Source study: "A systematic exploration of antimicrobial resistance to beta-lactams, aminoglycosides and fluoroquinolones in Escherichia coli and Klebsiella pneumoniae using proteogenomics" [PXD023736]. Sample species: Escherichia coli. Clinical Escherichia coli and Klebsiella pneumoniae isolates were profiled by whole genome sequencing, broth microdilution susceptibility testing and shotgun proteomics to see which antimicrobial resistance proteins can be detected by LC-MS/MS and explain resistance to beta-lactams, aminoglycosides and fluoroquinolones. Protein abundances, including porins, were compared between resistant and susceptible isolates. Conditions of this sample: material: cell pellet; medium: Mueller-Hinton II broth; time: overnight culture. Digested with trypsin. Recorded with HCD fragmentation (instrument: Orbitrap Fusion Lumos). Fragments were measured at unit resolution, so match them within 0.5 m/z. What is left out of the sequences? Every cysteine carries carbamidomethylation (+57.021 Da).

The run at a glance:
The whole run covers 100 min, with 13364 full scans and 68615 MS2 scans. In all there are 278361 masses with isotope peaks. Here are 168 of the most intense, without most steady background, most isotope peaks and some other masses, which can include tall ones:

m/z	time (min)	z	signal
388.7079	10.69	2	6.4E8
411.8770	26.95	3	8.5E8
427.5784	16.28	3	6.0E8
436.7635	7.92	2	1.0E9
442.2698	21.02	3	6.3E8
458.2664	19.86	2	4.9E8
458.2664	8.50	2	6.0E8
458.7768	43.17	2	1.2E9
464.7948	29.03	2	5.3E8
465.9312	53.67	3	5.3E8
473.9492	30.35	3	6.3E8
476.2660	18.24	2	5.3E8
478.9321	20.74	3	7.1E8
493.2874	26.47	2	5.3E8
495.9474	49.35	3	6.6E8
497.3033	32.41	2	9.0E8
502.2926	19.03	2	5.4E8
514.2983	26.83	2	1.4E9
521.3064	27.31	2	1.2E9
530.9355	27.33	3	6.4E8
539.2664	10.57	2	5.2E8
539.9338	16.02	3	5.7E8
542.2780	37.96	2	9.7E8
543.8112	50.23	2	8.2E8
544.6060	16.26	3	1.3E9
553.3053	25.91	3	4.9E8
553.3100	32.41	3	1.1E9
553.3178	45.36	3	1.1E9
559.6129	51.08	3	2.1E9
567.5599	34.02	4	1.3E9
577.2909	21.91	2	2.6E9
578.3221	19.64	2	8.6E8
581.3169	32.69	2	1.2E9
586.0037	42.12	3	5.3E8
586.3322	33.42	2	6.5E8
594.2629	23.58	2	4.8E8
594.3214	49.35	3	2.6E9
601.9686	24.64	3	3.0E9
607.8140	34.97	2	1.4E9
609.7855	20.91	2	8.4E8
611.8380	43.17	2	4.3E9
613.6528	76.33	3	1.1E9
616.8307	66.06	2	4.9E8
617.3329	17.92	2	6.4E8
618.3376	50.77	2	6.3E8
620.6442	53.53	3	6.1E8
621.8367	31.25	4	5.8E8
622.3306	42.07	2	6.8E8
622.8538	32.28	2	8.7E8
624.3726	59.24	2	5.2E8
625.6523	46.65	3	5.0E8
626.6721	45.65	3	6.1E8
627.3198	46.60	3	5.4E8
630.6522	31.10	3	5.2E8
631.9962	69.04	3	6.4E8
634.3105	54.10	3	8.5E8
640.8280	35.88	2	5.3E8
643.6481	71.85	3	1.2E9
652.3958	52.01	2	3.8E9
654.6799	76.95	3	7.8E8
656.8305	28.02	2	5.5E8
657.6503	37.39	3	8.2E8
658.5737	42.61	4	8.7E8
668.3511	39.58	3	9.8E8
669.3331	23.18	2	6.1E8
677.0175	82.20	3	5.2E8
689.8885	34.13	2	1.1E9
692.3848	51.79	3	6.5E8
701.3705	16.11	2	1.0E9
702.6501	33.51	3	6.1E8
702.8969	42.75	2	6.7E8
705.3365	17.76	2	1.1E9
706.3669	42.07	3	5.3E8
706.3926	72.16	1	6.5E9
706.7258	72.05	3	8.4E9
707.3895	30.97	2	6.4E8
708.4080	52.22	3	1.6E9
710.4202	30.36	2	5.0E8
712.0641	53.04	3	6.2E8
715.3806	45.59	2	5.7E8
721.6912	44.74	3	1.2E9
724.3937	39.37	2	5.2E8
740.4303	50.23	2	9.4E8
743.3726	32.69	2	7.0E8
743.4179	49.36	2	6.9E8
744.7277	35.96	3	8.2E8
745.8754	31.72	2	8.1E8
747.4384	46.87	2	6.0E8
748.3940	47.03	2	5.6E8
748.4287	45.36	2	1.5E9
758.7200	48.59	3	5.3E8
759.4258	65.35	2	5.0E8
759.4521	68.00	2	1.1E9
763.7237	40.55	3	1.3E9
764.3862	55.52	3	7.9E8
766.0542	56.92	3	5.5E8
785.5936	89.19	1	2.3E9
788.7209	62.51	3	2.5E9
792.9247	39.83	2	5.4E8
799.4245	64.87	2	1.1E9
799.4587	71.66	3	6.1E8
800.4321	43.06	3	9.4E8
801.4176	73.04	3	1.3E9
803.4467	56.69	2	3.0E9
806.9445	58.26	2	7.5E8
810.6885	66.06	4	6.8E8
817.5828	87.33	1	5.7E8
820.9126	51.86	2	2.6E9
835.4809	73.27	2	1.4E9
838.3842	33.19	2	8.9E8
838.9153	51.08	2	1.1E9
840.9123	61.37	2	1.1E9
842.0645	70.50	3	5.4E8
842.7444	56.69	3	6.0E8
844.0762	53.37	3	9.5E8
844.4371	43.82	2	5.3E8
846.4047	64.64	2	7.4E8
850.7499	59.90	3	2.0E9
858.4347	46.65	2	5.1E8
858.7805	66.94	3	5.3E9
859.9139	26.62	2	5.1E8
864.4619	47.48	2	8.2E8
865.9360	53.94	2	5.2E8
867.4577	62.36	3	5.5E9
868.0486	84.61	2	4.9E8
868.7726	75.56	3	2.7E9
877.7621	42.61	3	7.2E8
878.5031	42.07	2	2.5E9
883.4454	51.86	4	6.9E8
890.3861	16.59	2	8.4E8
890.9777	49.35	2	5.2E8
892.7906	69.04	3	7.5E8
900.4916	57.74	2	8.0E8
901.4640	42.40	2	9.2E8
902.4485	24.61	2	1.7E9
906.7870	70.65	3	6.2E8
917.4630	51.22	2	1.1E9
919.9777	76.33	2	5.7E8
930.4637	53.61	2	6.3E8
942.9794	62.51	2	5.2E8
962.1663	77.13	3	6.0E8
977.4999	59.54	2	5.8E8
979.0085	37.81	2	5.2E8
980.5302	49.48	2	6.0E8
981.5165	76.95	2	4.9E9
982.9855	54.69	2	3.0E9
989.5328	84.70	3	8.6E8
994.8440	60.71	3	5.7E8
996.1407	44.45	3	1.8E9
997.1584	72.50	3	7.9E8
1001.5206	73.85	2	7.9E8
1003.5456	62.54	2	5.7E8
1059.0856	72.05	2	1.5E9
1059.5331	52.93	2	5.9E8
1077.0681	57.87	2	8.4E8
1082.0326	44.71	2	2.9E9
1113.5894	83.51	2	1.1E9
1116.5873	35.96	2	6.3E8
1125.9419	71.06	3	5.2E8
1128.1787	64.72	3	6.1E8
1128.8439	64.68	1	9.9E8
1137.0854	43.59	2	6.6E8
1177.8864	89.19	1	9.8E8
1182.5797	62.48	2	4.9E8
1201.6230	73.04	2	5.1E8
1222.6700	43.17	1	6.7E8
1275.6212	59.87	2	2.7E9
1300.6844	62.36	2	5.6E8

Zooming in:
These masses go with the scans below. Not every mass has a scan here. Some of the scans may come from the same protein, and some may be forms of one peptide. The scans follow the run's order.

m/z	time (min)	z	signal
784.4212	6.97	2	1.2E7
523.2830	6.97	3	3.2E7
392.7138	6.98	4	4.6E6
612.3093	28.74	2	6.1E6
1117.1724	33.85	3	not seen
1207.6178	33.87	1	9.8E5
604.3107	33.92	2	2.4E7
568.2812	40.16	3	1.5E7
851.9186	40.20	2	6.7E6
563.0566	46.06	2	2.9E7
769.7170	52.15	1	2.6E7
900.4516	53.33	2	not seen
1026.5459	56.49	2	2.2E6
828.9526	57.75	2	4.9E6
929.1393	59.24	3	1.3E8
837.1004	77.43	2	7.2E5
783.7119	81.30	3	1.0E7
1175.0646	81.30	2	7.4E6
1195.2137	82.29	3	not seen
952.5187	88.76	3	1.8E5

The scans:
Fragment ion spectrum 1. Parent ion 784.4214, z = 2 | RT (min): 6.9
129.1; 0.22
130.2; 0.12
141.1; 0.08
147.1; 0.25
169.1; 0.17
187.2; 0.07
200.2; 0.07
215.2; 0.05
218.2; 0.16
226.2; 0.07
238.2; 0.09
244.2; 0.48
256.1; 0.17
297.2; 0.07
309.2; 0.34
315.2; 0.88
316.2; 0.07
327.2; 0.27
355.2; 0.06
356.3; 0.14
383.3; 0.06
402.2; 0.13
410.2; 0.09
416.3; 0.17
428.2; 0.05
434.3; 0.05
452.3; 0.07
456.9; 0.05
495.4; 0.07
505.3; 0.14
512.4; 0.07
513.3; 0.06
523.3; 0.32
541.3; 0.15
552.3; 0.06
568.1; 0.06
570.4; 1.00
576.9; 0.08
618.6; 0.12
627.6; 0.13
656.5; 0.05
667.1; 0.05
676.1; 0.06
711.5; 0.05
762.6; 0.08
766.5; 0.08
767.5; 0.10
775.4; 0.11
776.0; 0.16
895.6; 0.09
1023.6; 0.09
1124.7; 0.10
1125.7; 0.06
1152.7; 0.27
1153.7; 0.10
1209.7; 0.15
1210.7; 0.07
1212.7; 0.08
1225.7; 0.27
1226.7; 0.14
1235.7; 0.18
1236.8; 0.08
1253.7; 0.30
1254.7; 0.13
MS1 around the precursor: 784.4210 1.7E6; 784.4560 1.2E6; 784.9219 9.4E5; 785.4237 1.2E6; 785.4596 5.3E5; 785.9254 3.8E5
Annotated peaks: 129.1 (y1-H2O), 147.1 (y1), 218.2 (y2), 297.2 (y3-H2O), 315.2 (y3), 356.3 (b3), 416.3 (y4), 512.4 (b9++), 576.9 (b10++), 627.6 (b11++), 656.5 (y6-NH3), 711.5 (b13++), 767.5 (b6), 775.4 (parent-H2O++), 895.6 (b8), 1023.6 (b9), 1152.7 (b10), 1153.7 (b10 iso1), 1212.7 (y11), 1235.7 (b11-H2O), 1236.8 (b11-H2O iso1), 1253.7 (b11), 1254.7 (b11 iso1)
Best hit: AKRPWQGAQETPAK
Estimated confidence: 0.99
Competing matches: none found
Protein: Galactose-1-phosphate uridylyltransferase (galT, P09148)

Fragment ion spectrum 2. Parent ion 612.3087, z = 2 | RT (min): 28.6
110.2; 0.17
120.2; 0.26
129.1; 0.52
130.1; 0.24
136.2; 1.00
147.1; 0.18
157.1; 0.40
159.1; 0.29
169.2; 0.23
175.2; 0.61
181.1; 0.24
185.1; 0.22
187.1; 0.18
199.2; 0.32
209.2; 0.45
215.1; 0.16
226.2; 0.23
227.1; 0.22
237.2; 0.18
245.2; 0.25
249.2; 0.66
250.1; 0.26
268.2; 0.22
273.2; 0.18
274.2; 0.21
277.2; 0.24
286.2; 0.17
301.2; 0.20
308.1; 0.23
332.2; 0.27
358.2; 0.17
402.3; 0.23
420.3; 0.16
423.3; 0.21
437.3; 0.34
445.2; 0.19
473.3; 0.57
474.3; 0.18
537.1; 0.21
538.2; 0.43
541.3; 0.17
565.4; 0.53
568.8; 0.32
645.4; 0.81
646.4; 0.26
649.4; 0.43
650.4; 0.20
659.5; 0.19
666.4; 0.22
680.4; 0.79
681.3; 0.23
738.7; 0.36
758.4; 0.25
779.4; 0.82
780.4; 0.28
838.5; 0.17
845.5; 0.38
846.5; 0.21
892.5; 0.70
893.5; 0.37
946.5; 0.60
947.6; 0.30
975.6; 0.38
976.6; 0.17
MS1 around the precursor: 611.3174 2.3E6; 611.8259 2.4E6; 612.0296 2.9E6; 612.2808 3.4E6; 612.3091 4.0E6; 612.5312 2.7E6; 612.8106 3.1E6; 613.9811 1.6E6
Annotated peaks: 136.2 (imm Y), 157.1 (a2), 175.2 (y1), 185.1 (b2), 286.2 (y2-NH3), 332.2 (b3), 402.3 (y3), 445.2 (b4), 565.4 (y4), 568.8 (y9++), 659.5 (b6), 680.4 (y5), 681.3 (y5 iso1), 779.4 (y6), 780.4 (y6 iso1), 892.5 (y7), 893.5 (y7 iso1)
Best hit: SPM[Oxidation]LVDYVQR
Estimated confidence: 0.99
Competing matches: none found
Protein: Galactose-1-phosphate uridylyltransferase (galT, P09148)

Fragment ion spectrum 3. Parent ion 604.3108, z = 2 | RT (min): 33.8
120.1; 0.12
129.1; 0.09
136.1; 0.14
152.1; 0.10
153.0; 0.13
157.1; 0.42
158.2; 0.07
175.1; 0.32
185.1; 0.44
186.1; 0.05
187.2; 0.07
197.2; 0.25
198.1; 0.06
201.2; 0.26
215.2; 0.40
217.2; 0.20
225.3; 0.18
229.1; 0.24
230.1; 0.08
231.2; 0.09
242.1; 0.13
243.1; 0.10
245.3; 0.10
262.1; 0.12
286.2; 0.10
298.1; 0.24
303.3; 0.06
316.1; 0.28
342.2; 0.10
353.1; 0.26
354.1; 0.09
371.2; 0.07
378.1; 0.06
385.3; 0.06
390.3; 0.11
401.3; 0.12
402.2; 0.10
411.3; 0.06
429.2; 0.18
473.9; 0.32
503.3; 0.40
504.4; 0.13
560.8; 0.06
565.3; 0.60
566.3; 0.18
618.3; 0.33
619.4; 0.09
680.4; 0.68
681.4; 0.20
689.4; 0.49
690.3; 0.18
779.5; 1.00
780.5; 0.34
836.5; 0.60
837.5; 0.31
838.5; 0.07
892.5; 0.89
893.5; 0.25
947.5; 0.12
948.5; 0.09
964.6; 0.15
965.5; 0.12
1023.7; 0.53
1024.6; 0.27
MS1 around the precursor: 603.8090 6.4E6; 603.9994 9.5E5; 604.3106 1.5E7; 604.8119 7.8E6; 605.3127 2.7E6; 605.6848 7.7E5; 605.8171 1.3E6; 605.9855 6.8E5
Compared with scan 2, the neutral mass is about 16.00 Da lighter. The peaks in common include scan 2's b2, y1, y3, y4, y5, y6 and y7. Shifted by that mass, divided by the ion's charge: that scan's b3 to 316.1, b4 to 429.2, y9++ to 560.8.
Annotated peaks: 136.1 (imm Y), 157.1 (a2), 175.1 (y1), 185.1 (b2), 286.2 (y2-NH3), 298.1 (b3-H2O), 303.3 (y2), 316.1 (b3), 385.3 (y3-NH3), 390.3 (y6++), 401.3 (a4), 402.2 (y3), 411.3 (b4-H2O), 429.2 (b4), 560.8 (y9++), 565.3 (y4), 566.3 (y4 iso1), 680.4 (y5), 681.4 (y5 iso1), 779.5 (y6), 780.5 (y6 iso1), 892.5 (y7), 893.5 (y7 iso1), 1023.7 (y8), 1024.6 (y8 iso1)
Best hit: SPMLVDYVQR
Estimated confidence: 0.99
Competing matches: none found
Protein: Galactose-1-phosphate uridylyltransferase (galT, P09148)

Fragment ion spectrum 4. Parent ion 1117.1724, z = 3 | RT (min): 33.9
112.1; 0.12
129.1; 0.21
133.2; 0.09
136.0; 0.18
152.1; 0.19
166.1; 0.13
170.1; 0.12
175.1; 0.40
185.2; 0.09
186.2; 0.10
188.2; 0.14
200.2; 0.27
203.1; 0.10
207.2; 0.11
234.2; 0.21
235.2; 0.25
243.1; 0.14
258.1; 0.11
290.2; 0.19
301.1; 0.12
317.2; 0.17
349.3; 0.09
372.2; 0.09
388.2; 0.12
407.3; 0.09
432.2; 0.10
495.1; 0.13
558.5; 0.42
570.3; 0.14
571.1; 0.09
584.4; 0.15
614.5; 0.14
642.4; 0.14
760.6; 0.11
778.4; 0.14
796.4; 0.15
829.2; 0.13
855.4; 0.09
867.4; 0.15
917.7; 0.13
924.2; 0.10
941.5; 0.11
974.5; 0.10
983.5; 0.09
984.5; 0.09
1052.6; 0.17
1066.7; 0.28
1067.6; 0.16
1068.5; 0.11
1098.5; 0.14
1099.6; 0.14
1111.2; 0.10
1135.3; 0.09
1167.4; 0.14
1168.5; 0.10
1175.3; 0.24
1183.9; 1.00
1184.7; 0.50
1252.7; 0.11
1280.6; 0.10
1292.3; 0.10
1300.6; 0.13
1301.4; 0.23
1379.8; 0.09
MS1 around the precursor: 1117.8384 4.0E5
Annotated peaks: 129.1 (b2), 175.1 (y1), 200.2 (b3), 290.2 (y2), 388.2 (b5), 558.5 (y9++), 917.7 (y15++), 983.5 (b10), 1066.7 (y18++), 1098.5 (y9-NH3), 1111.2 (parent-H2O+++), 1135.3 (y19++), 1183.9 (y20++), 1300.6 (y22++)
Best hit: GAAMGCSNPHPHGQIWANSFLPNEAEREDR selected as M+1
Estimated confidence: 0.40
Competing matches: GAAMGCSNPHPHGQIWAN[Deamidated]SFLPNEAEREDR [0.20]; GAAMGCSNPHPHGQIWANSFLPN[Deamidated]EAEREDR [0.15]; another sequence or form [0.25]
Protein: Galactose-1-phosphate uridylyltransferase (galT, P09148), if the peptide is right

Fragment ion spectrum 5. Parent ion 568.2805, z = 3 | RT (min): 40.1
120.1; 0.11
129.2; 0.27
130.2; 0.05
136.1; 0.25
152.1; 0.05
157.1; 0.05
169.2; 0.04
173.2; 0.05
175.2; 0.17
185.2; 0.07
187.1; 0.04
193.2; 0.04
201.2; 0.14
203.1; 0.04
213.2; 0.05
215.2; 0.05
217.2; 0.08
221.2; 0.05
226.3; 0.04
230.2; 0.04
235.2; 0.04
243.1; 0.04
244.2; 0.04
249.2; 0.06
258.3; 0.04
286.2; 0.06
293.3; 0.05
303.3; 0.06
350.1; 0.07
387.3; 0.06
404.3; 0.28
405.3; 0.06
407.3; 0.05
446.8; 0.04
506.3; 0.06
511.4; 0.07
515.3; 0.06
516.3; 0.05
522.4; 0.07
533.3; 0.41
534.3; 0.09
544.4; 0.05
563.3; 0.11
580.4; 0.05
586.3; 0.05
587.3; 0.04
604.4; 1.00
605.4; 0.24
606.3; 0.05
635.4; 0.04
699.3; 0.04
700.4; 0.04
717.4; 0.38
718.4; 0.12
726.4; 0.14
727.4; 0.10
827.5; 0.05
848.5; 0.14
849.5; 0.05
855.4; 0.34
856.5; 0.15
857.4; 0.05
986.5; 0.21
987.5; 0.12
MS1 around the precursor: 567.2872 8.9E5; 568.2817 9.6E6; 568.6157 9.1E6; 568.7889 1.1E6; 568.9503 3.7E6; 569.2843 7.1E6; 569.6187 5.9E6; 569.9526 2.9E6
Annotated peaks: 120.1 (imm F), 136.1 (imm Y), 152.1 (y2++), 157.1 (y1-H2O), 175.2 (y1), 286.2 (y2-NH3), 303.3 (y2), 404.3 (y3), 405.3 (y3 iso1), 407.3 (b3), 506.3 (b4), 515.3 (y4-H2O), 533.3 (y4), 534.3 (y4 iso1), 563.3 (b5), 604.4 (y5), 605.4 (y5 iso1), 717.4 (y6), 718.4 (y6 iso1), 726.4 (b6), 848.5 (y7), 849.5 (y7 iso1), 855.4 (b7), 856.5 (b7 iso1), 986.5 (b8), 987.5 (b8 iso1)
Best hit: KFMVGYEMLAETQR
Estimated confidence: 0.99
Competing matches: none found
Protein: Galactose-1-phosphate uridylyltransferase (galT, P09148)

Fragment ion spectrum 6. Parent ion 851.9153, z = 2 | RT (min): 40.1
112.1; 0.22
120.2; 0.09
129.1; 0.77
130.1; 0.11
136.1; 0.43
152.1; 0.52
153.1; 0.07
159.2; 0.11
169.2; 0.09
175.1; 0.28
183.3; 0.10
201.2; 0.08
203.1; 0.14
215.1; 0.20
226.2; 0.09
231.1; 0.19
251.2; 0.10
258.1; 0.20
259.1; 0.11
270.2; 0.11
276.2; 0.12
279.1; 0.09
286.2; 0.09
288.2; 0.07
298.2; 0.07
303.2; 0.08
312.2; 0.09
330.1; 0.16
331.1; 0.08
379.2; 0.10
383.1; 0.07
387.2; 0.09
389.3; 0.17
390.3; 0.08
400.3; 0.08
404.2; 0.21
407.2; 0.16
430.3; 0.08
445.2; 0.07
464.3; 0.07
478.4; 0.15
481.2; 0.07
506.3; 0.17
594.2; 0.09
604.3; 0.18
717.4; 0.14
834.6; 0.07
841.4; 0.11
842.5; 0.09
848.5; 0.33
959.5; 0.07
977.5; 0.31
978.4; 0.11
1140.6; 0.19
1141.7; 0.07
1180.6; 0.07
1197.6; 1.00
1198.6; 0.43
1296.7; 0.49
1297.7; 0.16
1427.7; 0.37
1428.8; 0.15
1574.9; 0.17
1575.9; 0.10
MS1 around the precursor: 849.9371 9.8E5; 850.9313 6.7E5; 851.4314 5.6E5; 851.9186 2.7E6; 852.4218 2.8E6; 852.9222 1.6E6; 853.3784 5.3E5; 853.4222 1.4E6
The same neutral mass as scan 5, in a different charge state and at about the same time. Shared peaks include scan 5's b3, b4, y1, y2, y3, y5, y6 and y7.
Annotated peaks: 120.2 (imm F), 136.1 (imm Y), 175.1 (y1), 258.1 (b2-H2O), 276.2 (b2), 286.2 (y2-NH3), 303.2 (y2), 379.2 (a3), 387.2 (y3-NH3), 389.3 (b3-H2O), 404.2 (y3), 407.2 (b3), 478.4 (a4), 506.3 (b4), 604.3 (y5), 717.4 (y6), 848.5 (y7), 959.5 (y8-H2O), 977.5 (y8), 978.4 (y8 iso1), 1140.6 (y9), 1141.7 (y9 iso1), 1180.6 (y10-NH3), 1197.6 (y10), 1198.6 (y10 iso1), 1296.7 (y11), 1297.7 (y11 iso1), 1427.7 (y12), 1428.8 (y12 iso1), 1574.9 (y13), 1575.9 (y13 iso1)
Best hit: KFMVGYEMLAETQR
Estimated confidence: 0.99
Competing matches: none found
Protein: Galactose-1-phosphate uridylyltransferase (galT, P09148)

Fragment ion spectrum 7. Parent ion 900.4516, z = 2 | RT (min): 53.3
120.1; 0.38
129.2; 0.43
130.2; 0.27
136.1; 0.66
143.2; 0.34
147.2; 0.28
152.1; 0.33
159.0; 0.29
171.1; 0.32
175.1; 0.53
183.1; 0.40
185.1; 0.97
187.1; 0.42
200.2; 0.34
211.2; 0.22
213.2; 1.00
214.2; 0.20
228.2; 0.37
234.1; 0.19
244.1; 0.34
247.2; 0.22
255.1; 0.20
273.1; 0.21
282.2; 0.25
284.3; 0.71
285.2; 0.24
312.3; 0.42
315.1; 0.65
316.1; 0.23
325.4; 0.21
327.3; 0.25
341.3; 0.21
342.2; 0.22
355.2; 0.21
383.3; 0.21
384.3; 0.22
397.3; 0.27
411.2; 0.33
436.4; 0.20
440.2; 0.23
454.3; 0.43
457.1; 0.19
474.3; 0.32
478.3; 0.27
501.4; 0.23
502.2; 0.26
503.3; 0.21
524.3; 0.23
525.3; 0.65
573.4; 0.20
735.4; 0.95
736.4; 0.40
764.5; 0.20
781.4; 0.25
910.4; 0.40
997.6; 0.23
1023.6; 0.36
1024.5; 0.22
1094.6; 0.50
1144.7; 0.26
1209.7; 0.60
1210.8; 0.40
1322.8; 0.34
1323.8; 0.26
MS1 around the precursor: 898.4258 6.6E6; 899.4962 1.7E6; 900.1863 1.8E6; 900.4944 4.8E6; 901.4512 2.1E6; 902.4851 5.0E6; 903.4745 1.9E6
Annotated peaks: 136.1 (imm Y), 159.0 (a2), 175.1 (y1), 187.1 (b2), 312.3 (y2), 315.1 (b3), 411.2 (y3), 478.3 (b4), 524.3 (y4), 573.4 (b5-H2O), 764.5 (y6-NH3), 781.4 (y6), 910.4 (y7), 1023.6 (y8), 1024.5 (y8 iso1), 1094.6 (y9), 1209.7 (y10), 1210.8 (y10 iso1), 1322.8 (y11), 1323.8 (y11 iso1)
Best hit: ADQYLDALEQEIVHR
Estimated confidence: 0.99
Competing matches: none found
Protein: Oxygen-independent coproporphyrinogen III oxidase (hemN, P32131)

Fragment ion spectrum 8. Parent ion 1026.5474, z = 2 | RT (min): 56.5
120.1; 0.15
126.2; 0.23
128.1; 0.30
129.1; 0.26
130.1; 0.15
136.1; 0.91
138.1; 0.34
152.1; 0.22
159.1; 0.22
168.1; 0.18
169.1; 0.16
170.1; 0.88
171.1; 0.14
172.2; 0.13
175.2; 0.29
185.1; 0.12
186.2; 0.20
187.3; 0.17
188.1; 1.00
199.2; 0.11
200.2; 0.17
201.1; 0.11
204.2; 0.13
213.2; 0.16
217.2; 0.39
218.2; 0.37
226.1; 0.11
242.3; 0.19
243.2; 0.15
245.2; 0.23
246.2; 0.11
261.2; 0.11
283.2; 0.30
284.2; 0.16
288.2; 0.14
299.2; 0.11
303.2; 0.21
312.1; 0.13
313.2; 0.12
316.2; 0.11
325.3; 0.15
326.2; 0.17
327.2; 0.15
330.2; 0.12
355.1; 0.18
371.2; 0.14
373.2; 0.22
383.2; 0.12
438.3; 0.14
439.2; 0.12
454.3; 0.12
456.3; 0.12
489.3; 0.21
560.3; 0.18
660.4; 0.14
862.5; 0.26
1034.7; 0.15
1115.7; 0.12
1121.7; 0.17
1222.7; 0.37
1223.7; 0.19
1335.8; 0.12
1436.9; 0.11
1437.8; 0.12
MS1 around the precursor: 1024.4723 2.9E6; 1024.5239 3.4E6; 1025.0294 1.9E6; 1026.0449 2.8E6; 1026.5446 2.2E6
Annotated peaks: 120.1 (imm F), 175.2 (y1), 217.2 (a2), 245.2 (b2), 288.2 (a3), 303.2 (y2), 316.2 (b3), 355.1 (b4-H2O), 373.2 (b4), 489.3 (y4), 862.5 (y7), 1034.7 (y9), 1121.7 (y10), 1222.7 (y11), 1223.7 (y11 iso1), 1335.8 (y12), 1436.9 (y13), 1437.8 (y13 iso1)
Best hit: MIAGLETITSGDLFIGEKR selected as M+1
Estimated confidence: 0.99
Competing matches: none found
Protein: Maltose/maltodextrin import ATP-binding protein MalK (malK, P68188)

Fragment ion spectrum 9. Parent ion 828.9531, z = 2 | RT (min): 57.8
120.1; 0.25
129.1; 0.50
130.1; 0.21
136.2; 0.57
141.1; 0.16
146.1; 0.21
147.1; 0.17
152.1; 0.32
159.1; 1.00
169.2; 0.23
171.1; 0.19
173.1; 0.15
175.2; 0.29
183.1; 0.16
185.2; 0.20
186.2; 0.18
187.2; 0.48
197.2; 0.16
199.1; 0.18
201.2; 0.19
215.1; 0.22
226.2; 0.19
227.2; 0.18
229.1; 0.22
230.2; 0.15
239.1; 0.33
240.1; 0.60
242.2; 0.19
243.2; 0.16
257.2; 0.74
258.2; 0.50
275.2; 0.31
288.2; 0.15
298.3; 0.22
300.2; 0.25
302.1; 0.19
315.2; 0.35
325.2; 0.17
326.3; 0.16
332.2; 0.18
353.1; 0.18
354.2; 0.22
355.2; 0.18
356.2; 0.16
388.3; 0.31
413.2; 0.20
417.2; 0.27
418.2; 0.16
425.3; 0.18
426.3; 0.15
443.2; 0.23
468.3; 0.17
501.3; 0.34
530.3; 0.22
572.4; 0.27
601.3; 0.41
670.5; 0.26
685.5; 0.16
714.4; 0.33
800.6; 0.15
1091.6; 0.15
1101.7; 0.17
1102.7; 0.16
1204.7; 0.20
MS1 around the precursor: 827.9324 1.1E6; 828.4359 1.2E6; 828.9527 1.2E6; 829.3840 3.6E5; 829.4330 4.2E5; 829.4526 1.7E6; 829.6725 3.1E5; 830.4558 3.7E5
Annotated peaks: 129.1 (y1-H2O), 169.2 (b2-H2O), 187.2 (b2), 257.2 (y2-H2O), 275.2 (y2), 315.2 (b3), 388.3 (y3), 443.2 (b4), 501.3 (y4), 572.4 (y5), 685.5 (y6), 800.6 (y7), 1101.7 (y9)
Best hit: SVQQIDWDLALIQK
Estimated confidence: 0.99
Competing matches: none found
Protein: Oxygen-independent coproporphyrinogen III oxidase (hemN, P32131)

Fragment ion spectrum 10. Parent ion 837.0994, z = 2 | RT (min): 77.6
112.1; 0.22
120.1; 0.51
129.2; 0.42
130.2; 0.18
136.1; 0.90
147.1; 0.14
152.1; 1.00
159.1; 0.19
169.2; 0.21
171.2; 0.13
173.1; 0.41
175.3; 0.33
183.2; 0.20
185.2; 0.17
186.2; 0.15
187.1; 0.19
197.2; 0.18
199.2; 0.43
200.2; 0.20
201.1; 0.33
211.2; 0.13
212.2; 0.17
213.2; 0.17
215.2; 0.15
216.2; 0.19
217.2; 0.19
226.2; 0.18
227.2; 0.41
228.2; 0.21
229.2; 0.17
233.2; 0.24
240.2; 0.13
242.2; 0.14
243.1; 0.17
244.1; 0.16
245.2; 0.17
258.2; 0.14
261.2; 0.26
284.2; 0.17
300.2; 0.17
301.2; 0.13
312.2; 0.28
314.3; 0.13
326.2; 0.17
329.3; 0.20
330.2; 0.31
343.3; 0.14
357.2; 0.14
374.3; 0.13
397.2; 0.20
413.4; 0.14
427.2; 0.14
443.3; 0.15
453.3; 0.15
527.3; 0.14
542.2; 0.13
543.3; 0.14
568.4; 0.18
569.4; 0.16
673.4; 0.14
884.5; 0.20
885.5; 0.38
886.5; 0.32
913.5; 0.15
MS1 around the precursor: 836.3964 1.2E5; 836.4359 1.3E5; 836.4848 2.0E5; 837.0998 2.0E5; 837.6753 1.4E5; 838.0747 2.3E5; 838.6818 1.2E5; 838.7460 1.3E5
Annotated peaks: none made
Best hit: unidentified

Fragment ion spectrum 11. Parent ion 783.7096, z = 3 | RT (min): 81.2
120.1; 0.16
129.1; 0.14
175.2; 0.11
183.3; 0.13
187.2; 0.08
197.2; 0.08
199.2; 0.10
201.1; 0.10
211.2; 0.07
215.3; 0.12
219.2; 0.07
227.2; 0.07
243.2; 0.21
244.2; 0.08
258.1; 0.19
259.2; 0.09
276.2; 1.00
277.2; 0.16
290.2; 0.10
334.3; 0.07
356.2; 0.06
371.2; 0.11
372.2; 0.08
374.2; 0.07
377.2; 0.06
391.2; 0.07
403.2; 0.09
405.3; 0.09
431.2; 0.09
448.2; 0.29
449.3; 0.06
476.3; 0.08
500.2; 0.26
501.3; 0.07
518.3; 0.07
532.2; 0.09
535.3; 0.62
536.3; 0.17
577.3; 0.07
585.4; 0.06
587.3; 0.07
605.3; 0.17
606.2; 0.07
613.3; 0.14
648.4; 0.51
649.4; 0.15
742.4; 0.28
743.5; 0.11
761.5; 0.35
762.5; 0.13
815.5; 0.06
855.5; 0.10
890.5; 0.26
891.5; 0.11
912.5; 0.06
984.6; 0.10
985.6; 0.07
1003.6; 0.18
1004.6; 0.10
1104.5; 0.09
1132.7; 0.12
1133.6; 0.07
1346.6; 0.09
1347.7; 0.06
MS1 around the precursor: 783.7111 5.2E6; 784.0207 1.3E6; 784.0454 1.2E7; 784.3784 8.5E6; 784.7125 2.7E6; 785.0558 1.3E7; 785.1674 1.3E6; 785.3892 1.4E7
Annotated peaks: 120.1 (imm F), 129.1 (b2), 175.2 (y1), 258.1 (b3), 276.2 (y2), 374.2 (y3-NH3), 377.2 (a4), 391.2 (y3), 405.3 (b4), 431.2 (y4-NH3), 448.2 (y4), 449.3 (y4 iso1), 476.3 (b5), 518.3 (y5-NH3), 535.3 (y5), 536.3 (y5 iso1), 577.3 (a6), 587.3 (b6-H2O), 605.3 (b6), 606.2 (b6 iso1), 648.4 (y6), 649.4 (y6 iso1), 761.5 (y7), 762.5 (y7 iso1), 890.5 (y8), 891.5 (y8 iso1), 1003.6 (y9), 1004.6 (y9 iso1), 1104.5 (b10), 1132.7 (y10), 1133.6 (y10 iso1), 1346.6 (b12), 1347.7 (b12 iso1)
Best hit: AGEFAEPICELELELLSGDTR
Estimated confidence: 0.90
Competing matches: none found
Protein: Inorganic triphosphatase (ygiF, P30871)

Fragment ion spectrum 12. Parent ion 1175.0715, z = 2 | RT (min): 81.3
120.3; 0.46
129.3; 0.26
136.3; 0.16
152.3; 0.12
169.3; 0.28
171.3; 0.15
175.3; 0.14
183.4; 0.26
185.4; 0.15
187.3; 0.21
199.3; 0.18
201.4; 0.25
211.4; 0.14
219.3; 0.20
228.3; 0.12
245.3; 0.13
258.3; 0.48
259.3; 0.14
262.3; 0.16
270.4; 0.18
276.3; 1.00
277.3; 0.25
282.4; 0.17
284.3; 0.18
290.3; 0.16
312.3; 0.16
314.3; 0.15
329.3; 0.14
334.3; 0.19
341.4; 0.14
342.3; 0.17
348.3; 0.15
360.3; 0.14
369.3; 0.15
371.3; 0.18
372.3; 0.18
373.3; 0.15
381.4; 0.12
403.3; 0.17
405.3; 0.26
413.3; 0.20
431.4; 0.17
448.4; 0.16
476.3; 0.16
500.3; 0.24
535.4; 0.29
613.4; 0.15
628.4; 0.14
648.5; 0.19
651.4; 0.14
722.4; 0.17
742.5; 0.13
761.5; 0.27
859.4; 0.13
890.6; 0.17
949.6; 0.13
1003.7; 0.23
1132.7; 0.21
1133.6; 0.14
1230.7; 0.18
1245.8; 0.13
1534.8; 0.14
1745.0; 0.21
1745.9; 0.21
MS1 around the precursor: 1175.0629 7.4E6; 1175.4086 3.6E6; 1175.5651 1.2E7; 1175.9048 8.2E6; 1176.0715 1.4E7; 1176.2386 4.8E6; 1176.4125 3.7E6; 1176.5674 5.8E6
Same neutral mass as scan 11, at another charge and at about the same time. The peaks in common include scan 11's y2, y4, y5, y6, y7, y8, y9 and y10.
Annotated peaks: 120.3 (imm F), 129.3 (b2), 175.3 (y1), 258.3 (b3), 276.3 (y2), 405.3 (b4), 431.4 (y4-NH3), 448.4 (y4), 476.3 (b5), 535.4 (y5), 648.5 (y6), 761.5 (y7), 890.6 (y8), 1003.7 (y9), 1132.7 (y10), 1133.6 (y10 iso1), 1245.8 (y11), 1534.8 (y13), 1745.0 (y15), 1745.9 (y15 iso1)
Best hit: AGEFAEPICELELELLSGDTR
Estimated confidence: 0.99
Competing matches: none found
Protein: Inorganic triphosphatase (ygiF, P30871)

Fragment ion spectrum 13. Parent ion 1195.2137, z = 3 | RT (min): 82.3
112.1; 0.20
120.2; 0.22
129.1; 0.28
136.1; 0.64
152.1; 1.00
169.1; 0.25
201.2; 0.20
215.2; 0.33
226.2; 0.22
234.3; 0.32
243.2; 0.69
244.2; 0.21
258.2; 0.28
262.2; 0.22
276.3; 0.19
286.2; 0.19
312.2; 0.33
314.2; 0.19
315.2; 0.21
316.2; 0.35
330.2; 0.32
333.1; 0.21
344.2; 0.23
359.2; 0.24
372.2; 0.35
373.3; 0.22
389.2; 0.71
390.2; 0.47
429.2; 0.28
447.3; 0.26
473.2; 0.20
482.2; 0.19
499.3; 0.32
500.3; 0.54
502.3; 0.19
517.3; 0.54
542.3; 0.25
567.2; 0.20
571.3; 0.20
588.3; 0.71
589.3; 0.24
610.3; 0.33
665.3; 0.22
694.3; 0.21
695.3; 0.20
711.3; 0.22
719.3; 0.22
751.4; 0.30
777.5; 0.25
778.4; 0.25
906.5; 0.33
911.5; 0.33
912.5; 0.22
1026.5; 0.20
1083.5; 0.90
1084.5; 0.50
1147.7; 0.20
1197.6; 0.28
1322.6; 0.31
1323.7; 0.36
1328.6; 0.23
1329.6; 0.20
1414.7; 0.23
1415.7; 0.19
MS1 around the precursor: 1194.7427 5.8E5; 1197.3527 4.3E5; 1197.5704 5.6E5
Annotated peaks: 120.2 (imm F), 129.1 (y1-H2O), 136.1 (imm Y), 234.3 (a2), 258.2 (y2-NH3), 262.2 (b2), 372.2 (b3-H2O or y3-NH3), 389.2 (y3), 429.2 (b4-H2O), 499.3 (y4-H2O), 500.3 (y4-NH3), 517.3 (y4), 542.3 (y9++), 571.3 (y5-NH3), 588.3 (y5), 589.3 (y5 iso1), 610.3 (b5), 694.3 (b6-NH3), 711.3 (b6), 751.4 (y6), 911.5 (y7), 912.5 (y7 iso1), 1026.5 (y8), 1083.5 (y9), 1084.5 (y9 iso1), 1322.6 (y25++), 1328.6 (b12), 1329.6 (b12 iso1), 1414.7 (y12), 1415.7 (y12 iso1)
Best hit: NFQGYTTQGDTDLLGMGVSAISMIGDCYAQNQK
Estimated confidence: 0.90
Competing matches: none found
Protein: Oxygen-independent coproporphyrinogen III oxidase (hemN, P32131)

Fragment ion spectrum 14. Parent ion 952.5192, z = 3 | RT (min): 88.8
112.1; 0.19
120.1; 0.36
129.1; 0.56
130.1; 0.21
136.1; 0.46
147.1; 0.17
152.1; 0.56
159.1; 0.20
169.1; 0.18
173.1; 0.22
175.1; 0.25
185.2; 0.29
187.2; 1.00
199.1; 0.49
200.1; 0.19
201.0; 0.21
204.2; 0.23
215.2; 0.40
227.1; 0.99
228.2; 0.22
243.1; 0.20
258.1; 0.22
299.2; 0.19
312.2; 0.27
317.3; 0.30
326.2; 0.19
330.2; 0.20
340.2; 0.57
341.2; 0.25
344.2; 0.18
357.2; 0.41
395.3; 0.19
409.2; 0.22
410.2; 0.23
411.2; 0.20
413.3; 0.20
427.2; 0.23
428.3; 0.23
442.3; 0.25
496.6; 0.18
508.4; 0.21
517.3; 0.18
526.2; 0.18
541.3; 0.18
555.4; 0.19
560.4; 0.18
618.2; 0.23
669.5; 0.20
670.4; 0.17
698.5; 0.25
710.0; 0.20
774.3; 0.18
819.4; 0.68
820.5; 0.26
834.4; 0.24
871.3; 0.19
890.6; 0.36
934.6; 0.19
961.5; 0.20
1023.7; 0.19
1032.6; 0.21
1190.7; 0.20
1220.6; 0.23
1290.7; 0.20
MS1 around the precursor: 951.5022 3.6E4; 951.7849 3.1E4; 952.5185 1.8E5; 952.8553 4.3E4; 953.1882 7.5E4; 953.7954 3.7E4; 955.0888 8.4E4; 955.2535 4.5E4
Annotated peaks: 129.1 (y1-H2O), 147.1 (y1), 159.1 (imm W), 187.2 (a2), 204.2 (y2), 215.2 (b2), 299.2 (y3-H2O), 312.2 (b3), 317.3 (y3), 413.3 (a4), 517.3 (y5), 618.2 (y6), 710.0 (y12++), 1290.7 (y11)
Best hit: TLPELSVAALTEIVKTWQEQTAELGK
Estimated confidence: 0.90
Competing matches: none found
Protein: Galactose-1-phosphate uridylyltransferase (galT, P09148)

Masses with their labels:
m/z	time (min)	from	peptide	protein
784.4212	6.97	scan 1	AKRPWQGAQETPAK	galT
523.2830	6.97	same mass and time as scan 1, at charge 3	AKRPWQGAQETPAK	galT
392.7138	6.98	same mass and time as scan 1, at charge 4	AKRPWQGAQETPAK	galT
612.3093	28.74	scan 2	SPM[Oxidation]LVDYVQR	galT
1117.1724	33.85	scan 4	GAAMGCSNPHPHGQIWANSFLPNEAEREDR selected as M+1 (only a guess)	galT, if the peptide is right
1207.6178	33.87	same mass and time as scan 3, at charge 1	SPMLVDYVQR	galT
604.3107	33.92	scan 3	SPMLVDYVQR	galT
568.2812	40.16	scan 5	KFMVGYEMLAETQR	galT
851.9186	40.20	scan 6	KFMVGYEMLAETQR	galT
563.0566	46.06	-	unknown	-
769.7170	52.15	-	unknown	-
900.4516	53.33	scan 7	ADQYLDALEQEIVHR	hemN
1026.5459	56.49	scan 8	MIAGLETITSGDLFIGEKR selected as M+1	malK
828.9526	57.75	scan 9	SVQQIDWDLALIQK	hemN
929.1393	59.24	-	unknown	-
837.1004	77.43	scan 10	unknown	-
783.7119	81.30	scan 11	AGEFAEPICELELELLSGDTR	ygiF
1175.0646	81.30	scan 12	AGEFAEPICELELELLSGDTR	ygiF
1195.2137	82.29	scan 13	NFQGYTTQGDTDLLGMGVSAISMIGDCYAQNQK	hemN
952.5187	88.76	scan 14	TLPELSVAALTEIVKTWQEQTAELGK	galT

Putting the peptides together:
- Scans 1, 2, 3, 5, 6 and 14: 4 peptides of Galactose-1-phosphate uridylyltransferase (galT, P09148). These scans cover residues 29-42, 118-143, 195-204 and 311-324 of its 348 residues. Scan 4 may belong here too.
- Scans 7, 9 and 13: 3 peptides of Oxygen-independent coproporphyrinogen III oxidase (hemN, P32131). These scans cover residues 2-15, 82-96 and 309-341 of its 457 residues.